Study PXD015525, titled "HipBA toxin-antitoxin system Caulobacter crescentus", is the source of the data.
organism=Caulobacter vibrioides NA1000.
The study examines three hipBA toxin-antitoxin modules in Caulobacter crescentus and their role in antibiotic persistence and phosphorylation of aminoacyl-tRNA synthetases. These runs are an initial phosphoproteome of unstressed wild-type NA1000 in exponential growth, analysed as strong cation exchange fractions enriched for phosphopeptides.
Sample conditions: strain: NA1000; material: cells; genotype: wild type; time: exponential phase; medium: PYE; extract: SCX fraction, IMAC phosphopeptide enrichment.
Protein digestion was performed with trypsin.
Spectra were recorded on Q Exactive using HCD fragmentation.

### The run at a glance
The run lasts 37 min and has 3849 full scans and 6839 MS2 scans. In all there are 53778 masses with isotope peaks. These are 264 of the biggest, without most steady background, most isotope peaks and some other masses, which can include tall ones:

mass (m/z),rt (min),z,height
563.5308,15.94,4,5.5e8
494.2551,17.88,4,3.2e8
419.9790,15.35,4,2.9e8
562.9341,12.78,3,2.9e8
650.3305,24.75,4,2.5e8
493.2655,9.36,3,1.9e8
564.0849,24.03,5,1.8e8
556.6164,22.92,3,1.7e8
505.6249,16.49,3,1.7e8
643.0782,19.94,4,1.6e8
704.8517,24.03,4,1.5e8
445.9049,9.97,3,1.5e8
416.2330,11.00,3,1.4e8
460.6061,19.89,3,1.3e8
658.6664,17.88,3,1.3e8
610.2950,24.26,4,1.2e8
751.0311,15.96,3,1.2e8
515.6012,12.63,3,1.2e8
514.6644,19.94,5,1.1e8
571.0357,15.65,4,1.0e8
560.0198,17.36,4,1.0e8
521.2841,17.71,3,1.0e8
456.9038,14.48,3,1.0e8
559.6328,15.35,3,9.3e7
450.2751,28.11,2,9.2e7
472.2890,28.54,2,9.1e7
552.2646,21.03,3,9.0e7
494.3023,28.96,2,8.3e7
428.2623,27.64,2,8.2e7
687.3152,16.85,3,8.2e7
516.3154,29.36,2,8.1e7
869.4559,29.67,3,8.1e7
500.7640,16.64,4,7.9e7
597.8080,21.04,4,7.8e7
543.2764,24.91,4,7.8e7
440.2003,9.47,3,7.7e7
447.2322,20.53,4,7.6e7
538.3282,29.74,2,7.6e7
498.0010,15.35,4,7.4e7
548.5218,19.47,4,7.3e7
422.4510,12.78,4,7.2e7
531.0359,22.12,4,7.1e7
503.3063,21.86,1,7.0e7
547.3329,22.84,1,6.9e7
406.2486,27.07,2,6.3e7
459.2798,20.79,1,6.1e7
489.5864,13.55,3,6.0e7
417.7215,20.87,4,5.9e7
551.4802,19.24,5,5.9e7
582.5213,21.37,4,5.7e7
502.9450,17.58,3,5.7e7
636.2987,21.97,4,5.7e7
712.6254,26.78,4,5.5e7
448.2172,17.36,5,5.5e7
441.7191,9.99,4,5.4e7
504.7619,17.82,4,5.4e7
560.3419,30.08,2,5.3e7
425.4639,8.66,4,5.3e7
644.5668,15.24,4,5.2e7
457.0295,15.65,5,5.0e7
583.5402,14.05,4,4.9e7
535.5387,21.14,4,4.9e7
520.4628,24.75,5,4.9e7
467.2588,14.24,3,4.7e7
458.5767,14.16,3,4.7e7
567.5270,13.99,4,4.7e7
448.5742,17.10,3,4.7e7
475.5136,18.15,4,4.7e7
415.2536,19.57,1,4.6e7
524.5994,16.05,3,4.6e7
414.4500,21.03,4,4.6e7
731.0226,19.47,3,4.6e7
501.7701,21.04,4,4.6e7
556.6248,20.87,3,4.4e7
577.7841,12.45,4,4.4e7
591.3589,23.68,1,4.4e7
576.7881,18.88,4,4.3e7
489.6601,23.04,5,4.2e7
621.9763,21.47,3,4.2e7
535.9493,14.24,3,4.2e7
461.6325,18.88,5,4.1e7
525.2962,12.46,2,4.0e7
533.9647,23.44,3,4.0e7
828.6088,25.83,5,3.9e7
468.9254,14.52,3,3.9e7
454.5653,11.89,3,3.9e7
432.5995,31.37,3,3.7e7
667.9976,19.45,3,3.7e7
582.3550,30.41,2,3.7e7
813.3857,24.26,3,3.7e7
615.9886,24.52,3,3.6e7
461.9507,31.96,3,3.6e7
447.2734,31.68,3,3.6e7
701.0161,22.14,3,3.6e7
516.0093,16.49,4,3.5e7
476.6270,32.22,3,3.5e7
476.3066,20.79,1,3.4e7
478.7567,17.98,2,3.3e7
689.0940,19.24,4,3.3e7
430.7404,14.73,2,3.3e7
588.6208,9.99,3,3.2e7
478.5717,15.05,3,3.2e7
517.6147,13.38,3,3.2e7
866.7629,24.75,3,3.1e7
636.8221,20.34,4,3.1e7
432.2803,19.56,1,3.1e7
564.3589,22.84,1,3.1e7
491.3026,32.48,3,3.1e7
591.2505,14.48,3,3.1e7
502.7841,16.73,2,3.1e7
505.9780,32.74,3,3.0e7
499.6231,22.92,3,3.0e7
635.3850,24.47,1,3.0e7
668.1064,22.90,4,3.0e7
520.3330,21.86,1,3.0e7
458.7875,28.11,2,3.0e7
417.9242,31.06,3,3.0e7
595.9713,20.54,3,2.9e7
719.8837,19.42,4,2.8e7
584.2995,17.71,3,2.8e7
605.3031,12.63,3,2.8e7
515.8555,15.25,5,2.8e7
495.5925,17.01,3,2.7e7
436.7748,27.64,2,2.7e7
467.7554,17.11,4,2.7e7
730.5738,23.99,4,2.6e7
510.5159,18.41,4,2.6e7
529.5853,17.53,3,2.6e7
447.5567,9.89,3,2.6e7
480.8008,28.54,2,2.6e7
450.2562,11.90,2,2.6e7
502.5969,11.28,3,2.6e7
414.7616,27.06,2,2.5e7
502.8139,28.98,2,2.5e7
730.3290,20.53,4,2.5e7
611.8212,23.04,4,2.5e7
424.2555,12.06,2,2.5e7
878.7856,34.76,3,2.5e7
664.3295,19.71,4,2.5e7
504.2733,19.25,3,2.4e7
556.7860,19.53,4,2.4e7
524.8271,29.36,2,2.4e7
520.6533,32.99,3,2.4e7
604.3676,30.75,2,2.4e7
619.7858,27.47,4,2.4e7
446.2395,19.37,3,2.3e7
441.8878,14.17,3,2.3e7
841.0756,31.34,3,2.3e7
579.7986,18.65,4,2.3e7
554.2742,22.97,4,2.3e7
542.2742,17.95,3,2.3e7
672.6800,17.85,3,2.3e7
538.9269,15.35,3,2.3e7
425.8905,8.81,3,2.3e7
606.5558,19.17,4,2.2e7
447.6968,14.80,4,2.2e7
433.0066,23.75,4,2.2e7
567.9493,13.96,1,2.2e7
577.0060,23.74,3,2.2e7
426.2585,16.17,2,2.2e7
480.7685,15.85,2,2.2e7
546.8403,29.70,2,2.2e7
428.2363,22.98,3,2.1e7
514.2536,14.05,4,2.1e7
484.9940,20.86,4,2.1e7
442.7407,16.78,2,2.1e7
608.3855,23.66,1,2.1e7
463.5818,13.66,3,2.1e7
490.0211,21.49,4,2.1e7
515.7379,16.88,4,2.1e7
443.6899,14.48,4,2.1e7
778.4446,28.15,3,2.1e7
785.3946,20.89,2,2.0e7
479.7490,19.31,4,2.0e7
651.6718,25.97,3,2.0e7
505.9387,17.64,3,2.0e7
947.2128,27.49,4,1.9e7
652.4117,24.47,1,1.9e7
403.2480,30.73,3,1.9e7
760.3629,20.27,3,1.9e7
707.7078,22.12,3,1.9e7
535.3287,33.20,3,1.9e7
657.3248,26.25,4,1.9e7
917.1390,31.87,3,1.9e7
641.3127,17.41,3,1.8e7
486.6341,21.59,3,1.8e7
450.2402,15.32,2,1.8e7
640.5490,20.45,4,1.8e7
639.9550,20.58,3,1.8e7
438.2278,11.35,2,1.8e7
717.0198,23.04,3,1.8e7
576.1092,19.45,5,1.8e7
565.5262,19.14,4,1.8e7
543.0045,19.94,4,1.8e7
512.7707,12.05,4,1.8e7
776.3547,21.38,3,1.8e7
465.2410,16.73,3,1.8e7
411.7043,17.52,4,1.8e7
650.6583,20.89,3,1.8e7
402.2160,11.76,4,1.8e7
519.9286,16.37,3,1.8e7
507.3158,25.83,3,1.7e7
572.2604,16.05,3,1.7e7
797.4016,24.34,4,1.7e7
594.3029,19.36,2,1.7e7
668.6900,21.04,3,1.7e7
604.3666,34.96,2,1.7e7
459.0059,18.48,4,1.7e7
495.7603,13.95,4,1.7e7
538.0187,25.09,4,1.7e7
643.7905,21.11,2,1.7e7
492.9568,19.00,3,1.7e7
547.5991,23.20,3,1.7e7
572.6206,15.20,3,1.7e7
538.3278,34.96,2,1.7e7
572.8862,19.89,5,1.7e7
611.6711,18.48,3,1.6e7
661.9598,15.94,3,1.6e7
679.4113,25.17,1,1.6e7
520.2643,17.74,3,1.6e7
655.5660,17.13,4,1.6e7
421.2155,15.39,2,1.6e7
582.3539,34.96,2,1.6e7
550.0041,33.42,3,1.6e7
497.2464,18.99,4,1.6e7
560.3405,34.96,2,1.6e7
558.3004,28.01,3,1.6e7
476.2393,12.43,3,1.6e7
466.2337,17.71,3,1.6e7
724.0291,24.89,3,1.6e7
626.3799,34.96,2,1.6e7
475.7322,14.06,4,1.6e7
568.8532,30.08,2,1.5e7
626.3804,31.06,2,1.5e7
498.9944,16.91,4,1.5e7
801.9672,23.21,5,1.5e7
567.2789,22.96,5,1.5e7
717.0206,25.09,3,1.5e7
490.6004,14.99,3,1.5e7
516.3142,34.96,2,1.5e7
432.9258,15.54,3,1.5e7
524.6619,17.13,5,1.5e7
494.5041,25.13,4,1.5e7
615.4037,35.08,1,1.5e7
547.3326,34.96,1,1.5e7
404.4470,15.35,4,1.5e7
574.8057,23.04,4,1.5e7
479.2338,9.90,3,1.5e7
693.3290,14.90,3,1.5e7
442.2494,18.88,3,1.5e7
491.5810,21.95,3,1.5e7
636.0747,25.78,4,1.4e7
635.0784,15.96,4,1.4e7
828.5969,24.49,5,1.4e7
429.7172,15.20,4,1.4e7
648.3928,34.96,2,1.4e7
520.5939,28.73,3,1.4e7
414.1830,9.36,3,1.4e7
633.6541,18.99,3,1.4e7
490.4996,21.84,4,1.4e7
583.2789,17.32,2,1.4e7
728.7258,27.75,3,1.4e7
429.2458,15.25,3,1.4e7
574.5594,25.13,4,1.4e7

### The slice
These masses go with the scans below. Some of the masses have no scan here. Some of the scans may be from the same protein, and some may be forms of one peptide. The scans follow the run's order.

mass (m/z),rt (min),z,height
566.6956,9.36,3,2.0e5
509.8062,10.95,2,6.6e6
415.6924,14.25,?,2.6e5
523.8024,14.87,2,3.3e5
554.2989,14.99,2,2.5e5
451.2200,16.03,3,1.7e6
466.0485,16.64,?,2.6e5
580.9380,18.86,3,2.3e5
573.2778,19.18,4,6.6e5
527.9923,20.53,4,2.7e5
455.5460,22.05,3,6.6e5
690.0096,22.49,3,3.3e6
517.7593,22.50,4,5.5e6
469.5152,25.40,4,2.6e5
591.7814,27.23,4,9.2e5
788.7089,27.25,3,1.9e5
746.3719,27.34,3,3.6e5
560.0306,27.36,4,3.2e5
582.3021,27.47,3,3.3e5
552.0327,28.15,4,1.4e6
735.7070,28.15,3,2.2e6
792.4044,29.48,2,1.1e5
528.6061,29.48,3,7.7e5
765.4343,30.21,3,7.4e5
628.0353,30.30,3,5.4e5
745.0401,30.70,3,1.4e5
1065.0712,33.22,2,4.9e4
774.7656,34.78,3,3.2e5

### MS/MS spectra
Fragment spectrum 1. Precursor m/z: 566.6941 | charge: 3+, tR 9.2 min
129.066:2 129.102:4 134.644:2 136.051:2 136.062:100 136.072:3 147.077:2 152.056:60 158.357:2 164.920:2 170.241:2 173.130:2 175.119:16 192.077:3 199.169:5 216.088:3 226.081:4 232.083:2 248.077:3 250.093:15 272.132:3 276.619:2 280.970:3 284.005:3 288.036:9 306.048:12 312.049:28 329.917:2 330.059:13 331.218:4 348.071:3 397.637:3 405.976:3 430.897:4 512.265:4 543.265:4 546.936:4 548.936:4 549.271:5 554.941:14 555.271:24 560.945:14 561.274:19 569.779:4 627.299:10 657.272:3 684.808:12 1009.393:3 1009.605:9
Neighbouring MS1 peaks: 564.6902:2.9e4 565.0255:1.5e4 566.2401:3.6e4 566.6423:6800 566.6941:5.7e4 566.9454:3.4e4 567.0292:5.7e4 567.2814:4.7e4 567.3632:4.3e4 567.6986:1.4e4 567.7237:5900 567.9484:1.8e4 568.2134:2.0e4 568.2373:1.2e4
Candidate: unknown

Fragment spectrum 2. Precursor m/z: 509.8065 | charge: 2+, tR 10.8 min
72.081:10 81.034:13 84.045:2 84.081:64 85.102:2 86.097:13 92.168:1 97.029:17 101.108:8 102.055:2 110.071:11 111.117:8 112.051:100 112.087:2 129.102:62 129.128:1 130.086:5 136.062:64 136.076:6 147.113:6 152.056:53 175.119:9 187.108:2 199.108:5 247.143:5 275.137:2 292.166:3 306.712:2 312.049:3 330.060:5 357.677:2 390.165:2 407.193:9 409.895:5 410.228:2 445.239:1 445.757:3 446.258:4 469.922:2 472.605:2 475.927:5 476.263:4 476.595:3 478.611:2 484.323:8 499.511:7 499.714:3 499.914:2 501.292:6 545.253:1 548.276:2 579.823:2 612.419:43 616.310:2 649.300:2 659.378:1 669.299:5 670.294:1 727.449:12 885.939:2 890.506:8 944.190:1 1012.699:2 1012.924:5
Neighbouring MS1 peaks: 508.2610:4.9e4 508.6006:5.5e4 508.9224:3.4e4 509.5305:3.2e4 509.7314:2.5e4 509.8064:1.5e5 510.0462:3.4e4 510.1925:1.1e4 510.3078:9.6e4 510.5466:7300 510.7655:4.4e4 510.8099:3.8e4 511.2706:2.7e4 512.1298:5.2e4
Candidate: KYDPVIRK
Probability correct: 0.90
Source protein: Large ribosomal subunit protein bL33 (rpmG, B8GZL9)
Peaks accounted for:
imm V	72.081
imm K-NH3	84.081
imm L/I	86.097
a_1	101.108
imm R-NH3	112.087
y_1-H2O	129.102
y_1-NH3	130.086
imm Y	136.076
y_1	147.113
b_2-NH3	275.137
b_2	292.166
y_5++	306.712
b_3-NH3	390.165
b_3	407.193
y_7++	445.757
p-NH3++	501.292
y_5	612.419
y_6	727.449
y_7	890.506

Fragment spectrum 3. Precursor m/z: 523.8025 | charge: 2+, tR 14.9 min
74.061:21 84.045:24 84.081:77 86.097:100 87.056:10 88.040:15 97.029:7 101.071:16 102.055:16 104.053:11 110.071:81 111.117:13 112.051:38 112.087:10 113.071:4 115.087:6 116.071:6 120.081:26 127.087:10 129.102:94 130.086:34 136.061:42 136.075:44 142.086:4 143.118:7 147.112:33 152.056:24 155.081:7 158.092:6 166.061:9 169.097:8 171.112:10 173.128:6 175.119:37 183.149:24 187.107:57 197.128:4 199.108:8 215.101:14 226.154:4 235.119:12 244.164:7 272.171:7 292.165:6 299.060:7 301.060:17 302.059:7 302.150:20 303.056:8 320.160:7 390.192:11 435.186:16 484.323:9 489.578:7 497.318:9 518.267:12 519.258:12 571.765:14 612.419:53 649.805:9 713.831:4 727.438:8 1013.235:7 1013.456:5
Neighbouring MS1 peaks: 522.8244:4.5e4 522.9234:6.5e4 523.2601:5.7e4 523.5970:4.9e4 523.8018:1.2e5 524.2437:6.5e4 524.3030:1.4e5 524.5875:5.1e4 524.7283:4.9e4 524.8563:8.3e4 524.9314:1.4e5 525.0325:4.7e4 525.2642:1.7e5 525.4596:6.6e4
Candidate: no peptide assigned

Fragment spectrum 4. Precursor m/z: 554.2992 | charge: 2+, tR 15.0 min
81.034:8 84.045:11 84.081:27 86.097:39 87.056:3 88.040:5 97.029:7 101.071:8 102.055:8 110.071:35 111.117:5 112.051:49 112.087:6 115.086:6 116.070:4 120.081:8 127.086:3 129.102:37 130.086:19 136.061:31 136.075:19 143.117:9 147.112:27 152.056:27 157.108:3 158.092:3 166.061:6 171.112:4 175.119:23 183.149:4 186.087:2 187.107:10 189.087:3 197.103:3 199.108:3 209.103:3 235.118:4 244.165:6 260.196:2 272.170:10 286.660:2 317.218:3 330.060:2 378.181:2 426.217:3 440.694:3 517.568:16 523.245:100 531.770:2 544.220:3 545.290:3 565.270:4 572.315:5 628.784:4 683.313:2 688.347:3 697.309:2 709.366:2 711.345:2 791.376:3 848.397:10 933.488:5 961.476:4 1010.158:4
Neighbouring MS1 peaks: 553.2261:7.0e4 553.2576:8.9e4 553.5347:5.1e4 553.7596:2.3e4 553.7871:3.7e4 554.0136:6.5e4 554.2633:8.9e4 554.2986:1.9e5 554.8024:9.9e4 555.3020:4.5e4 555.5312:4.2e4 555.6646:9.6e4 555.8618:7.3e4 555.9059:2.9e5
Candidate: GRGGAGFSTGLK
Probability correct: 0.90
Source protein: NADH-quinone oxidoreductase subunit F (nuoF, A0A0H3C9B9)
Peaks accounted for:
imm K-NH3	84.081
imm L/I	86.097
imm R-NH3	112.087
imm F	120.081
y_1-H2O	129.102
y_1-NH3	130.086
y_1	147.112
b_2-NH3	197.103
y_2	260.196
y_3	317.218
p-H2O++	545.290
b_9	791.376
b_10	848.397
a_11	933.488
b_11	961.476

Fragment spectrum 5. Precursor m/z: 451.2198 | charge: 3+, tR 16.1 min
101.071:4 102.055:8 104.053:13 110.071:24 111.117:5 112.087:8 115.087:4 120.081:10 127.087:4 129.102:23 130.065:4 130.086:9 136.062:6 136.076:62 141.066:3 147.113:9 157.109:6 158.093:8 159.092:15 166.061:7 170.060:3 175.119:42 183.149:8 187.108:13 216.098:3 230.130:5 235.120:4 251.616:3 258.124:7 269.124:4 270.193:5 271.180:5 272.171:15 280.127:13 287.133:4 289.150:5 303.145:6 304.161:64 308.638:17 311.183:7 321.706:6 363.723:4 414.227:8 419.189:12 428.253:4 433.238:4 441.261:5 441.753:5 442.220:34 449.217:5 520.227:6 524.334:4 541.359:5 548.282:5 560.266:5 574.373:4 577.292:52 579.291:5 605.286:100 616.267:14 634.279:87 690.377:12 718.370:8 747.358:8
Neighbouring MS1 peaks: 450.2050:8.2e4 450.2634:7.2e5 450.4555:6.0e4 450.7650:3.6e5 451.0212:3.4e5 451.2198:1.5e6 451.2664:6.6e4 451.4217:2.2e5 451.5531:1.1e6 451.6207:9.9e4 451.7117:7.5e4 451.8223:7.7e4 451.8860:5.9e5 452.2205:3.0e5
Candidate: RPGMYIGGTDER
Probability correct: 0.99
Source protein: DNA topoisomerase 4 subunit B (parE, O54479)
Peaks accounted for:
imm E	102.055
imm M	104.053
imm R-NH3	112.087
imm Y	136.076
y_1-H2O	157.109
y_1-NH3	158.093
y_1	175.119
internal-GGT	216.098
y_4-H2O++	251.616
y_5-H2O++	280.127
y_2-NH3	287.133
b_5++	303.145
y_2	304.161
y_6-H2O++	308.638
b_3	311.183
a_4	414.227
y_3	419.189
b_4	442.220
a_5	577.292
b_5	605.286
y_6-H2O	616.267
y_6	634.279
a_6	690.377
b_6	718.370
y_7	747.358

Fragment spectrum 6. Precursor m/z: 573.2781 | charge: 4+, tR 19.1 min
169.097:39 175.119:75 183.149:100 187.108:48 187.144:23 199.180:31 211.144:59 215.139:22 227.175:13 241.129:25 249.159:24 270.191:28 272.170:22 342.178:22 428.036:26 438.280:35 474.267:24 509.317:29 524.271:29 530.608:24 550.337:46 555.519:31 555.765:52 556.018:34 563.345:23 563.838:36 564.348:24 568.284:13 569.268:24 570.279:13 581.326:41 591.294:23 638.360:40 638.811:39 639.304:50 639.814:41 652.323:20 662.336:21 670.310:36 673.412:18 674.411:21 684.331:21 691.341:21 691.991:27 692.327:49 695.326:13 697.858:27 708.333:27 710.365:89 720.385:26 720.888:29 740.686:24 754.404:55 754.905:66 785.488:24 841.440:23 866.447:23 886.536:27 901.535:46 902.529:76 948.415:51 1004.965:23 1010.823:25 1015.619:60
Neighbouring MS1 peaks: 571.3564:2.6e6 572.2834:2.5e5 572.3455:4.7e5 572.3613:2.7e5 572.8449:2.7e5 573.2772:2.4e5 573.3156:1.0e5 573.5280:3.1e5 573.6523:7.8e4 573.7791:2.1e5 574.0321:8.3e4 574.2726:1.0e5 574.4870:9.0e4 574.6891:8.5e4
Candidate: no confident match

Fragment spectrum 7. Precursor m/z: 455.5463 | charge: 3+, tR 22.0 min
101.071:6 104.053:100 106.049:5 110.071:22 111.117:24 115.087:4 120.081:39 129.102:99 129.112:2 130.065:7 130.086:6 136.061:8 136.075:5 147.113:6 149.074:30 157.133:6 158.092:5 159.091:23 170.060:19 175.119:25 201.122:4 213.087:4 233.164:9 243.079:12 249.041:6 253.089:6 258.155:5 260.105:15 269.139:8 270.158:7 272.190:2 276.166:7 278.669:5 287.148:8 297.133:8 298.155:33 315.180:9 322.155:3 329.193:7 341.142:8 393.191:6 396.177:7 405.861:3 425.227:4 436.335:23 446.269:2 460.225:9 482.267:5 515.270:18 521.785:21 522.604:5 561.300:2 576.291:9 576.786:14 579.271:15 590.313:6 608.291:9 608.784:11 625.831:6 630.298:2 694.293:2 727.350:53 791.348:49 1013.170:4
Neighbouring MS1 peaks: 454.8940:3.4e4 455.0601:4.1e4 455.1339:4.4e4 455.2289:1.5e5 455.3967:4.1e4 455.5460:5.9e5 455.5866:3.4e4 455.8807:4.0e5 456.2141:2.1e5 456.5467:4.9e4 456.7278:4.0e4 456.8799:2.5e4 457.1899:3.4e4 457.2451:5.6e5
Candidate: MQWKPDWAM(+15.99)R
Probability correct: 0.99
Source protein: Lysine--tRNA ligase (lysS, B8GXH3)
Peaks accounted for:
imm Q	101.071
imm M	104.053
imm R	129.112
y_1-NH3	158.092
imm W	159.091
y_1	175.119
b_2-NH3	243.079
y_2-CH4SO	258.155
b_2	260.105
y_2	322.155
y_3-CH4SO	329.193
y_3	393.191
y_6++	396.177
y_7++	460.225
y_4-CH4SO	515.270
y_4	579.271
y_9-H2O++	608.291
y_9-NH3++	608.784
y_5-CH4SO	630.298
y_5	694.293
y_6-CH4SO	727.350
y_6	791.348

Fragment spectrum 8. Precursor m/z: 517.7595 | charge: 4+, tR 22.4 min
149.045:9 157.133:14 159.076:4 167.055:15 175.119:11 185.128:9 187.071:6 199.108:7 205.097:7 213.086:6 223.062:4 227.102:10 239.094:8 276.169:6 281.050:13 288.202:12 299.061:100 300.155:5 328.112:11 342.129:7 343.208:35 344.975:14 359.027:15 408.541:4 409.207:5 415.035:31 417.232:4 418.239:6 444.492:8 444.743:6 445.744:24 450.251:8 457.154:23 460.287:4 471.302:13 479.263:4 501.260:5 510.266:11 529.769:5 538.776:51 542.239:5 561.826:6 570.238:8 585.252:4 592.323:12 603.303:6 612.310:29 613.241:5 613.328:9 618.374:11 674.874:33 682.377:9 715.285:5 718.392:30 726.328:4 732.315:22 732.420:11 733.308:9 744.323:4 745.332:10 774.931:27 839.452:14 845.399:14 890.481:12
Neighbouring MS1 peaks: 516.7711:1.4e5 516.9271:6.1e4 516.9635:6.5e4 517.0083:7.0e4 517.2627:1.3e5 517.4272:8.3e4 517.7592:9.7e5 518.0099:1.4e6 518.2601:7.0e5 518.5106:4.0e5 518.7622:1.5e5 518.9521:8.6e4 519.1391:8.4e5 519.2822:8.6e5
Candidate: FKPDDEIFGEGTNFKPAR
Probability correct: 0.99
Source protein: DNA topoisomerase 4 subunit B (parE, O54479)
Peaks accounted for:
y_1	175.119
b_2	276.169
internal-PDD	328.112
y_3	343.208
y_11+++	408.541
y_7++	417.232
y_8++	445.744
internal-PDDE	457.154
y_4	471.302
y_9-H2O++	501.260
y_9++	510.266
y_10-H2O++	529.769
y_10++	538.776
internal-PDDEI	570.238
y_11-H2O++	603.303
y_11++	612.310
y_5	618.374
b_6-NH3	715.285
b_6	732.315
y_6	732.420
b_7	845.399
y_8	890.481

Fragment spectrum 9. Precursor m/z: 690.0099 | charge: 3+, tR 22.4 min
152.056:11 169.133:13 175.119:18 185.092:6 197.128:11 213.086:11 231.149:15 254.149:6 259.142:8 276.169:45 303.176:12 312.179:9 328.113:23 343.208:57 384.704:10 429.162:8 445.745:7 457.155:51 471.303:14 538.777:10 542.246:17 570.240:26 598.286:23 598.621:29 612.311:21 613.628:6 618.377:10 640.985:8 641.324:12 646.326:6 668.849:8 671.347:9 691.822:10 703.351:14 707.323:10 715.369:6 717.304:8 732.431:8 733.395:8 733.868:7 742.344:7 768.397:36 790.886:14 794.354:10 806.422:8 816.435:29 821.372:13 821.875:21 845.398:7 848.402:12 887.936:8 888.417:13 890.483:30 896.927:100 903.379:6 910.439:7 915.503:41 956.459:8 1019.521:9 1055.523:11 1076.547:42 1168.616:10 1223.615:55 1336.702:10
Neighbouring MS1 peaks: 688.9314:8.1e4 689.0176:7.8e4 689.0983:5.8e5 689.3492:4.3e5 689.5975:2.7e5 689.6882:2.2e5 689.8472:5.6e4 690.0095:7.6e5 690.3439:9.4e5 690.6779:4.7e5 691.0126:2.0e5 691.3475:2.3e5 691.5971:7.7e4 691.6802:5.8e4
The same neutral mass as scan 8, in a different charge state and at about the same time. Shared peaks include that scan's y_1, y_3, y_4, y_5, y_8, y_8++, y_10++ and y_11++.
Candidate: FKPDDEIFGEGTNFKPAR
Probability correct: 0.99
Source protein: DNA topoisomerase 4 subunit B (parE, O54479)
Peaks accounted for:
y_1	175.119
internal-PD-CO	185.092
internal-PD	213.086
b_2-NH3	259.142
b_2	276.169
internal-PDD	328.113
y_3	343.208
y_8++	445.745
internal-PDDE	457.155
y_4	471.303
y_10++	538.777
internal-PDDEI	570.240
y_16+++	598.286
y_16+++ isotope	598.621
y_11++	612.311
y_5	618.377
y_17+++	640.985
y_17+++ isotope	641.324
y_12++	668.849
internal-PDDEIF	717.304
y_14++	790.886
y_7-NH3	816.435
b_7	845.398
y_15++	848.402
y_16-NH3++	888.417
y_8	890.483
y_16++	896.927
y_9	1019.521
y_10	1076.547
y_11	1223.615
y_12	1336.702

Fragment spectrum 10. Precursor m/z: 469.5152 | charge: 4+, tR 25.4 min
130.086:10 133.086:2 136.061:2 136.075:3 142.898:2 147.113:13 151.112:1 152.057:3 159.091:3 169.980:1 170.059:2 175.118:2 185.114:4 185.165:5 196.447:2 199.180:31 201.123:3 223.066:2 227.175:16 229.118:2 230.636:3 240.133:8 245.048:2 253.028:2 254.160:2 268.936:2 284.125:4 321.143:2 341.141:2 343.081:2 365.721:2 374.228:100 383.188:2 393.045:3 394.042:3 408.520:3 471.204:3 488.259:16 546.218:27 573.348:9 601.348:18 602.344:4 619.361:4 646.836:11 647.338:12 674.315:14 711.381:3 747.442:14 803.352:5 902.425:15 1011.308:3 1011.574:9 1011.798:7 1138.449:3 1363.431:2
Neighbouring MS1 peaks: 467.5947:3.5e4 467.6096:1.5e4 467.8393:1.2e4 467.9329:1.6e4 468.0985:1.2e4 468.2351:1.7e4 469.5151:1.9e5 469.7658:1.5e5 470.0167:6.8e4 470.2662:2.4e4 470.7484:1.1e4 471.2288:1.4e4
Candidate: no reliable match

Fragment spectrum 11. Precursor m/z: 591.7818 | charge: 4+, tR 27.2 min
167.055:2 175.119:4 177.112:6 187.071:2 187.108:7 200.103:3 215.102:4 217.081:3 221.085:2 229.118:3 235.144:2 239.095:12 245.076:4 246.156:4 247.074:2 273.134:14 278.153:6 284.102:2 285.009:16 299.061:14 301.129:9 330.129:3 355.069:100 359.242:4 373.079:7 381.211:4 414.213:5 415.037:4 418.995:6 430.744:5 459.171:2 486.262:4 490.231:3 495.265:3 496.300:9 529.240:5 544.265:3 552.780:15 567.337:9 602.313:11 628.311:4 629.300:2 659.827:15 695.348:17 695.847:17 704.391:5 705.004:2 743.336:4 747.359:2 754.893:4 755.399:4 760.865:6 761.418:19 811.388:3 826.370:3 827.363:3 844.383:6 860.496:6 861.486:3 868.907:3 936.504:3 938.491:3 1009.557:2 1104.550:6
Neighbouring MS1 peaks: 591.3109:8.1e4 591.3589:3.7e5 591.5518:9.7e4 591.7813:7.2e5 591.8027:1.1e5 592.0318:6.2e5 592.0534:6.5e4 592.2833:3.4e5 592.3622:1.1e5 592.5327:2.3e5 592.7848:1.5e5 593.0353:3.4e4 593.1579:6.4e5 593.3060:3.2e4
Candidate: NWLDVDTMADVDEVGHAHLAR
Probability correct: 0.99
Source protein: ATP phosphoribosyltransferase (hisG, B8H5P6)
Peaks accounted for:
y_1	175.119
internal-AD	187.071
internal-DV-CO	187.108
internal-DV	215.102
internal-DT	217.081
internal-LD	229.118
internal-DE	245.076
y_2	246.156
a_2	273.134
b_2-NH3	284.102
b_2	301.129
internal-DVD	330.129
y_3	359.242
y_7++	381.211
b_3	414.213
y_8++	430.744
internal-DVDE	459.171
y_9-H2O++	486.262
y_9++	495.265
y_4	496.300
b_4	529.240
y_10-NH3++	544.265
y_10++	552.780
y_5	567.337
y_11++	602.313
b_5	628.311
y_12++	659.827
y_13++	695.348
y_13++ isotope	695.847
y_6	704.391
b_6	743.336
y_14++	760.865
y_7	761.418
y_15++	811.388
b_7-H2O	826.370
b_7-NH3	827.363
b_7	844.383
y_8	860.496
y_16++	868.907
y_10	1104.550

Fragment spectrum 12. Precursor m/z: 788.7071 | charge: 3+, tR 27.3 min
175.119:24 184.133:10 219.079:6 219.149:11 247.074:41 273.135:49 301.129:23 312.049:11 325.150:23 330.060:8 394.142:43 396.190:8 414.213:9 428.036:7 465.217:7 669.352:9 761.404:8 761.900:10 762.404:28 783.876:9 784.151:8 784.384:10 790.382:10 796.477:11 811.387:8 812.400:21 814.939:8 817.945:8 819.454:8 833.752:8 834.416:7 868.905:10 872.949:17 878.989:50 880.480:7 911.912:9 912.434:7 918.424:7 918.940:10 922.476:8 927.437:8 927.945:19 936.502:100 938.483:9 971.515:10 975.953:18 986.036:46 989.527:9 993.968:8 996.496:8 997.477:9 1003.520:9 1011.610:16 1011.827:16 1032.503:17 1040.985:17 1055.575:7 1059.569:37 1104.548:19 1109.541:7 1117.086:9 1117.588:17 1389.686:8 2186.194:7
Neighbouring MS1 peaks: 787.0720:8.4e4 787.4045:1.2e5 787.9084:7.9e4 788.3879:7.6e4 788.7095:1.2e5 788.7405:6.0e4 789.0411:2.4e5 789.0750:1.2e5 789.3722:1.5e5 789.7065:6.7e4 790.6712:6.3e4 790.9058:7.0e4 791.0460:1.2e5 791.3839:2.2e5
The same neutral mass as scan 11, in a different charge state and at about the same time. Recurring here: scan 11's b_2, b_3, y_1, y_10, y_15++ and y_16++.
Candidate: NWLDVDTMADVDEVGHAHLAR
Probability correct: 0.99
Source protein: ATP phosphoribosyltransferase (hisG, B8H5P6)
Peaks accounted for:
y_1	175.119
a_2	273.135
b_2	301.129
b_3	414.213
y_15++	811.387
y_16++	868.905
y_9-H2O	971.515
y_18++	975.953
y_9	989.527
y_19++	1032.503
y_10	1104.548
y_13	1389.686

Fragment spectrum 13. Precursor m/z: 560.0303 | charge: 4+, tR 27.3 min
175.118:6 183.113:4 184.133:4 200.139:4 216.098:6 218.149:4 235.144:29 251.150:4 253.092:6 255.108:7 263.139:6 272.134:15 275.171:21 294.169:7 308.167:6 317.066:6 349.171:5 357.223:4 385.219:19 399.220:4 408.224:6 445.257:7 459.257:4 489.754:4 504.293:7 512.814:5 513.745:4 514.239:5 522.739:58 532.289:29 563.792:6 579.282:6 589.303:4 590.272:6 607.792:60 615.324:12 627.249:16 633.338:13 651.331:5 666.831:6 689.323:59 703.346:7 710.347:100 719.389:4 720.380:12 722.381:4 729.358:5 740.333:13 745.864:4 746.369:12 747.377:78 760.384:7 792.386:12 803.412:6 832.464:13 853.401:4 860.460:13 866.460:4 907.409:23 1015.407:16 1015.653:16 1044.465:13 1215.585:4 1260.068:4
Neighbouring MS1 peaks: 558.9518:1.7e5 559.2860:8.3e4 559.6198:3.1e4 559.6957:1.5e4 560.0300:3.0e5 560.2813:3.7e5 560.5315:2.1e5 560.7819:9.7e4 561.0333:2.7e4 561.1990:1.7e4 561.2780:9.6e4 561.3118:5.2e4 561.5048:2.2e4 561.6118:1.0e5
Candidate: DRIFTNLYGLHDW(+31.99)GLEGAK
Probability correct: 0.85
Source protein: NADH-quinone oxidoreductase subunit F (nuoF, A0A0H3C9B9)
Peaks accounted for:
y_2-H2O	200.139
internal-TN	216.098
y_2	218.149
internal-LH	251.150
internal-HD	253.092
b_2-NH3	255.108
b_2	272.134
y_3	275.171
b_5-H2O++	308.167
a_3	357.223
b_3	385.219
a_4	504.293
y_9++	522.739
b_4	532.289
y_10++	579.282
y_11++	607.792
b_5-H2O	615.324
b_5	633.338
y_12++	689.323
y_13++	745.864
p+++	746.369
b_6	747.377
y_7	792.386
a_7	832.464
b_7	860.460
y_8	907.409
y_9	1044.465

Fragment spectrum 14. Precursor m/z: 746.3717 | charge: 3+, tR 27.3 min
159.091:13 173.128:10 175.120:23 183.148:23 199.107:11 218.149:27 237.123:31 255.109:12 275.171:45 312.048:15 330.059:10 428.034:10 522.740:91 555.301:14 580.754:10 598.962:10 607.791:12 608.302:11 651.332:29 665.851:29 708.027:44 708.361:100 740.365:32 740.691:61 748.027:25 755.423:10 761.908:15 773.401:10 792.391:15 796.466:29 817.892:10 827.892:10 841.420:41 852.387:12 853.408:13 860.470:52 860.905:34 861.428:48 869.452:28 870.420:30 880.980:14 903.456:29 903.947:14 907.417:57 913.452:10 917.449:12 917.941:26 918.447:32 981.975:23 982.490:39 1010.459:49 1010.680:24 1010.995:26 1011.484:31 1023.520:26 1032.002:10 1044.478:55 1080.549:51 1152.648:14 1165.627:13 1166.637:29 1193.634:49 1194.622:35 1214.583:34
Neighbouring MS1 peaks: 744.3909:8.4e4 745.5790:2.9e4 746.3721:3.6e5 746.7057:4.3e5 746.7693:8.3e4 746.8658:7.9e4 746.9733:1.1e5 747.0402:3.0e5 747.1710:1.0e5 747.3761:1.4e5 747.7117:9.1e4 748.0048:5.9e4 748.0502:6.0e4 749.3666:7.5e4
The same neutral mass as scan 13, at another charge and at about the same time. Shared peaks include that scan's b_7, y_2, y_3, y_7, y_8, y_9, y_9++ and y_11++.
Candidate: DRIFTNLYGLHDW(+31.99)GLEGAK
Probability correct: 0.85
Source protein: NADH-quinone oxidoreductase subunit F (nuoF, A0A0H3C9B9)
Peaks accounted for:
imm W	159.091
y_2	218.149
b_2-NH3	255.109
y_3	275.171
y_9++	522.740
y_11++	607.791
b_11++	665.851
y_18+++	708.027
y_18+++ isotope	708.361
p-H2O+++	740.365
p-NH3+++	740.691
y_7	792.391
b_14-NH3++	852.387
y_15++	853.408
b_7	860.470
b_14++	860.905
y_8	907.417
b_15++	917.449
y_16-H2O++	917.941
y_16-NH3++	918.447
b_16++	981.975
b_8	1023.520
y_9	1044.478
b_9	1080.549
b_10	1193.634
y_11	1214.583

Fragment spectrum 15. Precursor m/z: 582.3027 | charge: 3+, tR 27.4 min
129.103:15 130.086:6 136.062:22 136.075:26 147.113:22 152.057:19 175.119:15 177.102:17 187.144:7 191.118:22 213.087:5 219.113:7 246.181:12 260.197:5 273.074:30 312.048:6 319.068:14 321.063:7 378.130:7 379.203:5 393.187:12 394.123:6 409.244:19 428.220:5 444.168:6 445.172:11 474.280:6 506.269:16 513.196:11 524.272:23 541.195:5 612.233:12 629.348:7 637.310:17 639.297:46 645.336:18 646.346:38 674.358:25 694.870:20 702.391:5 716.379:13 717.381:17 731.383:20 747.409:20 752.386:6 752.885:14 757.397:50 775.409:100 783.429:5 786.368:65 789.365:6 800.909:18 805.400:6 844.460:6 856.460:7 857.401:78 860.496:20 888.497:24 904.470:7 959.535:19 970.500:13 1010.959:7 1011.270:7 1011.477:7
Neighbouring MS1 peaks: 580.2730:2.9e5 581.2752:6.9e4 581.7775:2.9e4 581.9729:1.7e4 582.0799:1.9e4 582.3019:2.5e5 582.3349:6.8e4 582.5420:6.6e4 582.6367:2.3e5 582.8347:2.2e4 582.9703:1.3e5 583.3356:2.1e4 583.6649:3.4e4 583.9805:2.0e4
Candidate: GFIRAETIAFDDYVK
Probability correct: 0.99
Source protein: Ribosome-binding ATPase YchF (ychF, A0A0H3C709)
Peaks accounted for:
y_1-H2O	129.103
y_1-NH3	130.086
imm Y	136.075
y_1	147.113
a_2	177.102
internal-AF-CO	191.118
internal-AF	219.113
y_2	246.181
internal-FDD	378.130
b_7-H2O++	379.203
internal-DDY	394.123
y_3	409.244
b_4	474.280
y_4	524.272
internal-FDDY	541.195
y_5	639.297
b_6	674.358
b_7-H2O	757.397
b_7	775.409
y_6	786.368
y_7	857.401
a_8	860.496
b_8	888.497
b_9	959.535

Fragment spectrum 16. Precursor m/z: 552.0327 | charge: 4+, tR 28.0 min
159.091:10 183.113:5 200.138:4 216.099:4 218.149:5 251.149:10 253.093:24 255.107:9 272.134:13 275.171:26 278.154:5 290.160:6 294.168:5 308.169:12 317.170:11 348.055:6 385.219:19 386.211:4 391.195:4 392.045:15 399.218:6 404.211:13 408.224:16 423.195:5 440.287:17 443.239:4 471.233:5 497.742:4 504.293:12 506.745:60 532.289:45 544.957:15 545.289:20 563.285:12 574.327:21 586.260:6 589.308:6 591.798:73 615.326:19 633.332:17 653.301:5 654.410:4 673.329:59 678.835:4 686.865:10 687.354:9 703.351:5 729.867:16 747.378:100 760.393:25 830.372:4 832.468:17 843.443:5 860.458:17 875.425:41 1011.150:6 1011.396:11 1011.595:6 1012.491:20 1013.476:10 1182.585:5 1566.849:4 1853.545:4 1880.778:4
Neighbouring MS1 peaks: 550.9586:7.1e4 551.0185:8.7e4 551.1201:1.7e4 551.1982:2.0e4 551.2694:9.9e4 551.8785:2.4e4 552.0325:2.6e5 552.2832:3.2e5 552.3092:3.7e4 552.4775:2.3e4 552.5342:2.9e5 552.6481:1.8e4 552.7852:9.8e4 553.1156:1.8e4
Compared with scan 13, the neutral mass is about 31.99 Da lighter. Recurring here: that scan's b_2, b_3, b_4, b_5, b_6, b_7, y_2 and y_3. Shifted by that mass, divided by the ion's charge: that scan's y_7 to 760.393, y_8 to 875.425, y_9 to 1012.491, y_9++ to 506.745, y_10++ to 563.285.
Candidate: DRIFTNLYGLHDWGLEGAK
Probability correct: 0.99
Source protein: NADH-quinone oxidoreductase subunit F (nuoF, A0A0H3C9B9)
Peaks accounted for:
imm W	159.091
y_2-H2O	200.138
internal-TN	216.099
y_2	218.149
internal-LH	251.149
internal-HD	253.093
b_2-NH3	255.107
b_2	272.134
y_3	275.171
b_5-H2O++	308.169
b_5++	317.170
b_3	385.219
internal-NLY	391.195
y_4	404.211
internal-GLHD	423.195
internal-YGLH	471.233
y_9-H2O++	497.742
a_4	504.293
y_9++	506.745
b_4	532.289
y_10++	563.285
y_11++	591.798
b_5-H2O	615.326
b_5	633.332
y_12++	673.329
y_13++	729.867
b_6	747.378
y_7	760.393
a_7	832.468
b_7-NH3	843.443
b_7	860.458
y_8	875.425
y_9	1012.491
y_11	1182.585

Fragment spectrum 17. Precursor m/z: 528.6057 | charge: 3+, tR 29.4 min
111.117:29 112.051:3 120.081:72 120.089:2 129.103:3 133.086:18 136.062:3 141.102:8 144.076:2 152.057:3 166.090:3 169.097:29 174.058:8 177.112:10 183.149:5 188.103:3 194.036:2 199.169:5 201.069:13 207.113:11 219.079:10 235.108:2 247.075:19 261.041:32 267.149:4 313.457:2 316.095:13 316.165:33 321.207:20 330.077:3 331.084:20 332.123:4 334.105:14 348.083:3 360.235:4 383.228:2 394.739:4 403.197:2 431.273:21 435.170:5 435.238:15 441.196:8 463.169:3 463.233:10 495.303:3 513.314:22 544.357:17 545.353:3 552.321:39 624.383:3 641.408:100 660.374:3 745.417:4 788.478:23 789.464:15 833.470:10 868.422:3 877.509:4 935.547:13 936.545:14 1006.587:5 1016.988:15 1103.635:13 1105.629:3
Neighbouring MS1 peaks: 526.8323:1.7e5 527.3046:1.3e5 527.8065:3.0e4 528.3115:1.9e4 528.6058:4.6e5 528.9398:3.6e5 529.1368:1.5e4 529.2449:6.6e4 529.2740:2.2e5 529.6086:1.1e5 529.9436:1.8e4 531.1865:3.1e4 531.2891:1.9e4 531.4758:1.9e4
Candidate: MDSFPAFFPLAGRK
Probability correct: 0.99
Source protein: precorrin-2 dehydrogenase (CCNA_00024, A0A0H3C2J6)
Peaks accounted for:
imm F	120.081
y_1-H2O	129.103
internal-PA-CO	141.102
internal-PA	169.097
internal-SF-CO	207.113
a_2	219.079
internal-SF	235.108
b_2	247.075
b_3-H2O	316.095
internal-FPA	316.165
y_6++	321.207
b_3	334.105
y_3	360.235
y_7++	394.739
internal-SFPA	403.197
y_4	431.273
b_4-H2O	463.169
internal-FPAF	463.233
internal-PLAGR	495.303
y_5	544.357
y_10++	552.321
y_6-NH3	624.383
y_6	641.408
y_12-H2O++	660.374
y_7	788.478
y_8	935.547
y_8 isotope	936.545
y_9	1006.587
y_10	1103.635

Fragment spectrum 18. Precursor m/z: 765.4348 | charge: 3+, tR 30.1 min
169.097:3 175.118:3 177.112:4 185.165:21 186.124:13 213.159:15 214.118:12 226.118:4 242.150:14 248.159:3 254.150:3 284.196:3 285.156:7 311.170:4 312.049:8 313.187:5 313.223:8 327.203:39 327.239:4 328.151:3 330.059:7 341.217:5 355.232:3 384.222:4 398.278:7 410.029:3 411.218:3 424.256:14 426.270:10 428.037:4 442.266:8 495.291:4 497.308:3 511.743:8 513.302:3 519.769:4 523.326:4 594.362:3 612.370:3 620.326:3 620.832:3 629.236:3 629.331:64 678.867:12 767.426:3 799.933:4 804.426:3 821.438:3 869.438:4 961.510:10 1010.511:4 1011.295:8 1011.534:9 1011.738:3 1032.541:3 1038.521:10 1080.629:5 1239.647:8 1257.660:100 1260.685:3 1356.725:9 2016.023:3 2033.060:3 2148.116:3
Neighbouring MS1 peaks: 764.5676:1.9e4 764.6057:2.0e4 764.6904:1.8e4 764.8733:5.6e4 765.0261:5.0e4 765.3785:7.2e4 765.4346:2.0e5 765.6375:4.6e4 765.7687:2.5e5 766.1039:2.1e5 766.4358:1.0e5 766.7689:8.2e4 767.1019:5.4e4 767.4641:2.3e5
Candidate: IVNVASLAGLVPGAAGHTLYAATK
Probability correct: 0.90
Source protein: Ketoacyl reductase hetN (hetN, A0A0H3C620)
Peaks accounted for:
a_2	185.165
internal-VN-CO	186.124
b_2	213.159
internal-VN	214.118
internal-PGA	226.118
internal-LAG	242.150
y_2	248.159
internal-VPG	254.150
internal-NVA	285.156
internal-VNV	313.187
b_3	327.203
internal-AGLV	341.217
internal-LAGL	355.232
y_7++	384.222
a_4	398.278
b_4	426.270
b_5	497.308
y_13-H2O++	620.326
y_13-H2O++ isotope	620.832
y_13++	629.331
y_14++	678.867
y_7	767.426
y_9	961.510
y_10	1032.541
y_13-H2O	1239.647
y_13	1257.660
y_14	1356.725

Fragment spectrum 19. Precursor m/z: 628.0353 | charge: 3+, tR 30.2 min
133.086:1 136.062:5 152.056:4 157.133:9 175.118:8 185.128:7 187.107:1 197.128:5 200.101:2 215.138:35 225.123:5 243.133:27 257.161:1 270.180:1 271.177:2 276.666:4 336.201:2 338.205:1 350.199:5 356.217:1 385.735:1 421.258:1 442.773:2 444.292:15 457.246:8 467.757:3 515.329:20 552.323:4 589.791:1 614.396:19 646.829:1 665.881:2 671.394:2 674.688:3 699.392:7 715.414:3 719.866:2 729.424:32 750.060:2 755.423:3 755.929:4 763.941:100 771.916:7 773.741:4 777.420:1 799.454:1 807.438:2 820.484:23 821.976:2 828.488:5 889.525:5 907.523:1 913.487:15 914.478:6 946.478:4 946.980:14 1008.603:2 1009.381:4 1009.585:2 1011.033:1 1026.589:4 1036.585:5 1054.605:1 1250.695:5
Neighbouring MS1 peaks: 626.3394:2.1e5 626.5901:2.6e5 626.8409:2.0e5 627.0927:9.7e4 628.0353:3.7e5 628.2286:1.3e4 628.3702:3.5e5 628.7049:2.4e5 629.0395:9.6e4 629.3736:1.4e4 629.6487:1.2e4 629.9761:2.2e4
Candidate: EIIPARINFVDVAGLVR
Probability correct: 0.99
Source protein: Ribosome-binding ATPase YchF (ychF, A0A0H3C709)
Peaks accounted for:
y_1	175.118
a_2	215.138
b_2-H2O	225.123
b_2	243.133
y_2-NH3	257.161
internal-GLV	270.180
b_3-H2O	338.205
b_3	356.217
y_4	444.292
y_5	515.329
internal-PARIN	552.323
y_6	614.396
internal-PARINF	699.392
y_13++	715.414
y_7	729.424
y_14-NH3++	755.423
y_14-NH3++ isotope	755.929
y_14++	763.941
y_15++	820.484
y_8	828.488
b_8-H2O	889.525
b_9-H2O	1036.585
b_9	1054.605
b_11-H2O	1250.695

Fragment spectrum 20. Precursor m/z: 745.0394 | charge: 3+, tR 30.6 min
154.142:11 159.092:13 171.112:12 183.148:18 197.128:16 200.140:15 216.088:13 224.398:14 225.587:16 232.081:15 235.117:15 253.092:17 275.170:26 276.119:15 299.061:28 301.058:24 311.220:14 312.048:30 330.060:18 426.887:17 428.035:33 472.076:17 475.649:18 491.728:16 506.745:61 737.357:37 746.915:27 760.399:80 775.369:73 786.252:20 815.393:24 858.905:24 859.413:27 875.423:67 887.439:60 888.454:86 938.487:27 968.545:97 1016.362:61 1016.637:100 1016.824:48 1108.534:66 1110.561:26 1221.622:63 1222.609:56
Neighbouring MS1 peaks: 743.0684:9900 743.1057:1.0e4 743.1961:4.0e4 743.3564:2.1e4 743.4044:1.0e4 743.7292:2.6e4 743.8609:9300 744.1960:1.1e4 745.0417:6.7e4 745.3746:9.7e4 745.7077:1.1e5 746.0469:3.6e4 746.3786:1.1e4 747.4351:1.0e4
Candidate: no confident match

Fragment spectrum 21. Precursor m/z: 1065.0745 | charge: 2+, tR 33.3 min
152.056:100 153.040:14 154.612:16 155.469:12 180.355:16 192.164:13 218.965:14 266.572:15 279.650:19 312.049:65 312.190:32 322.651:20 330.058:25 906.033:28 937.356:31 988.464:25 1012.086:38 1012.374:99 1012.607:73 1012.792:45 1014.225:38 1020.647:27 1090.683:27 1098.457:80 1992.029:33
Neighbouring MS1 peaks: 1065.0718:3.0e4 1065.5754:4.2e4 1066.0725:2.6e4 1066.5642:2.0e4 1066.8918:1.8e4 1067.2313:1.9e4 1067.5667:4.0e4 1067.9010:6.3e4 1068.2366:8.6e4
Candidate: unassigned

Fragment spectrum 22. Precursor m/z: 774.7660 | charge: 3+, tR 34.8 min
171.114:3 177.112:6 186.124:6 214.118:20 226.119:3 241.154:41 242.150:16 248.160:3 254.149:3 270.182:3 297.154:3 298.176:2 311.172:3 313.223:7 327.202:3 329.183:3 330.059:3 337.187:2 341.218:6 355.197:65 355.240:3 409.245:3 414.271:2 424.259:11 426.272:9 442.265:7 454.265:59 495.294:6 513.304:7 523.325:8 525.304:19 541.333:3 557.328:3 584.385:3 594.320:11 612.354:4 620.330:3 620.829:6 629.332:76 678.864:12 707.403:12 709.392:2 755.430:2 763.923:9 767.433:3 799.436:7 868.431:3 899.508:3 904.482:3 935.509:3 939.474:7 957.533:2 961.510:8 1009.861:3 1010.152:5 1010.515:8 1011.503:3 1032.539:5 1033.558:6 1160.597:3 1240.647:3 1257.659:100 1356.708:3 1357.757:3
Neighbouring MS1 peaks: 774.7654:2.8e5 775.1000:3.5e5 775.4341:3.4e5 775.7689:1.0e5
Compared with scan 18, this peptide measures about 27.99 Da heavier. The peaks in common include scan 18's y_2, y_7, y_9, y_10, y_13, y_13++, y_14 and y_14++. Shifted by that mass: scan 18's b_2 to 241.154, b_3 to 355.197, b_4 to 454.265, b_5 to 525.304.
Candidate: (+27.99)-IVNVASLAGLVPGAAGHTLYAATK
Probability correct: 0.90
Source protein: Ketoacyl reductase hetN (hetN, A0A0H3C620)
Peaks accounted for:
internal-VA	171.114
internal-VN-CO	186.124
internal-VN	214.118
internal-PGA	226.119
b_2	241.154
internal-LAG	242.150
y_2	248.160
internal-VPG	254.149
internal-GLV	270.182
internal-PGAA	297.154
a_3	327.202
internal-SLAG	329.183
b_3-H2O	337.187
internal-AGLV	341.218
b_3	355.197
a_4	426.272
b_4	454.265
b_5	525.304
b_6-H2O	594.320
y_13-H2O++	620.330
y_13-NH3++	620.829
y_13++	629.332
y_14++	678.864
b_7-H2O	707.403
y_16++	763.923
y_7	767.433
y_17++	799.436
y_19++	899.508
y_8	904.482
y_9	961.510
y_10	1032.539
y_12	1160.597
y_13-NH3	1240.647
y_13	1257.659
y_14	1356.708

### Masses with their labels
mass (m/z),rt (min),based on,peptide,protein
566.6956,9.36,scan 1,unassigned,-
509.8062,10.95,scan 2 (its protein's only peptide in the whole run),KYDPVIRK,rpmG (rests on one peptide)
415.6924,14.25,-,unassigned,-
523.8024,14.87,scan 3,unassigned,-
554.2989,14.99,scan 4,GRGGAGFSTGLK,nuoF
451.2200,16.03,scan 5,RPGMYIGGTDER,parE
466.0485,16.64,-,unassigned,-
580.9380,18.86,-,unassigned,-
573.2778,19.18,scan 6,unassigned,-
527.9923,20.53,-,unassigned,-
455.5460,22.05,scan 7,MQWKPDWAM(+15.99)R,lysS
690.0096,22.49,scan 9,FKPDDEIFGEGTNFKPAR,parE
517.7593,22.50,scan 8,FKPDDEIFGEGTNFKPAR,parE
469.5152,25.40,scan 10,unassigned,-
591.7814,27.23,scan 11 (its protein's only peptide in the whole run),NWLDVDTMADVDEVGHAHLAR,hisG (rests on one peptide)
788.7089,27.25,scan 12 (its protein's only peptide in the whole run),NWLDVDTMADVDEVGHAHLAR,hisG (rests on one peptide)
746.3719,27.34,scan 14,DRIFTNLYGLHDW(+31.99)GLEGAK,nuoF
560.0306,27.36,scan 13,DRIFTNLYGLHDW(+31.99)GLEGAK,nuoF
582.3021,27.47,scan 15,GFIRAETIAFDDYVK,ychF
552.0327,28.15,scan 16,DRIFTNLYGLHDWGLEGAK,nuoF
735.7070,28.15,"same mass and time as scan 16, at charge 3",DRIFTNLYGLHDWGLEGAK,nuoF
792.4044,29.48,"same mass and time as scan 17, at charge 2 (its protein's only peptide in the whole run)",MDSFPAFFPLAGRK,precorrin-2 dehydrogenase (A0A0H3C2J6) (rests on one peptide)
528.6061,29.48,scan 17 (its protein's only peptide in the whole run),MDSFPAFFPLAGRK,precorrin-2 dehydrogenase (A0A0H3C2J6) (rests on one peptide)
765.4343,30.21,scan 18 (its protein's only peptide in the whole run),IVNVASLAGLVPGAAGHTLYAATK,hetN (rests on one peptide)
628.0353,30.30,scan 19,EIIPARINFVDVAGLVR,ychF
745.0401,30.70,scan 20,unassigned,-
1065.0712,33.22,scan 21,unassigned,-
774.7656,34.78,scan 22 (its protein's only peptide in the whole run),(+27.99)-IVNVASLAGLVPGAAGHTLYAATK,hetN (rests on one peptide)

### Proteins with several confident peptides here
- Scans 4, 13, 14 and 16: 2 peptides of NADH-quinone oxidoreductase subunit F (nuoF, A0A0H3C9B9). These scans cover residues 9-27 and 57-68 of its 439 residues.
- Scans 5, 8 and 9: 2 peptides of DNA topoisomerase 4 subunit B (parE, O54479). These scans cover residues 72-83 and 219-236 of its 695 residues.
- Scans 15 and 19: 2 peptides of Ribosome-binding ATPase YchF (ychF, A0A0H3C709). These scans cover residues 63-79 and 318-332 of its 366 residues.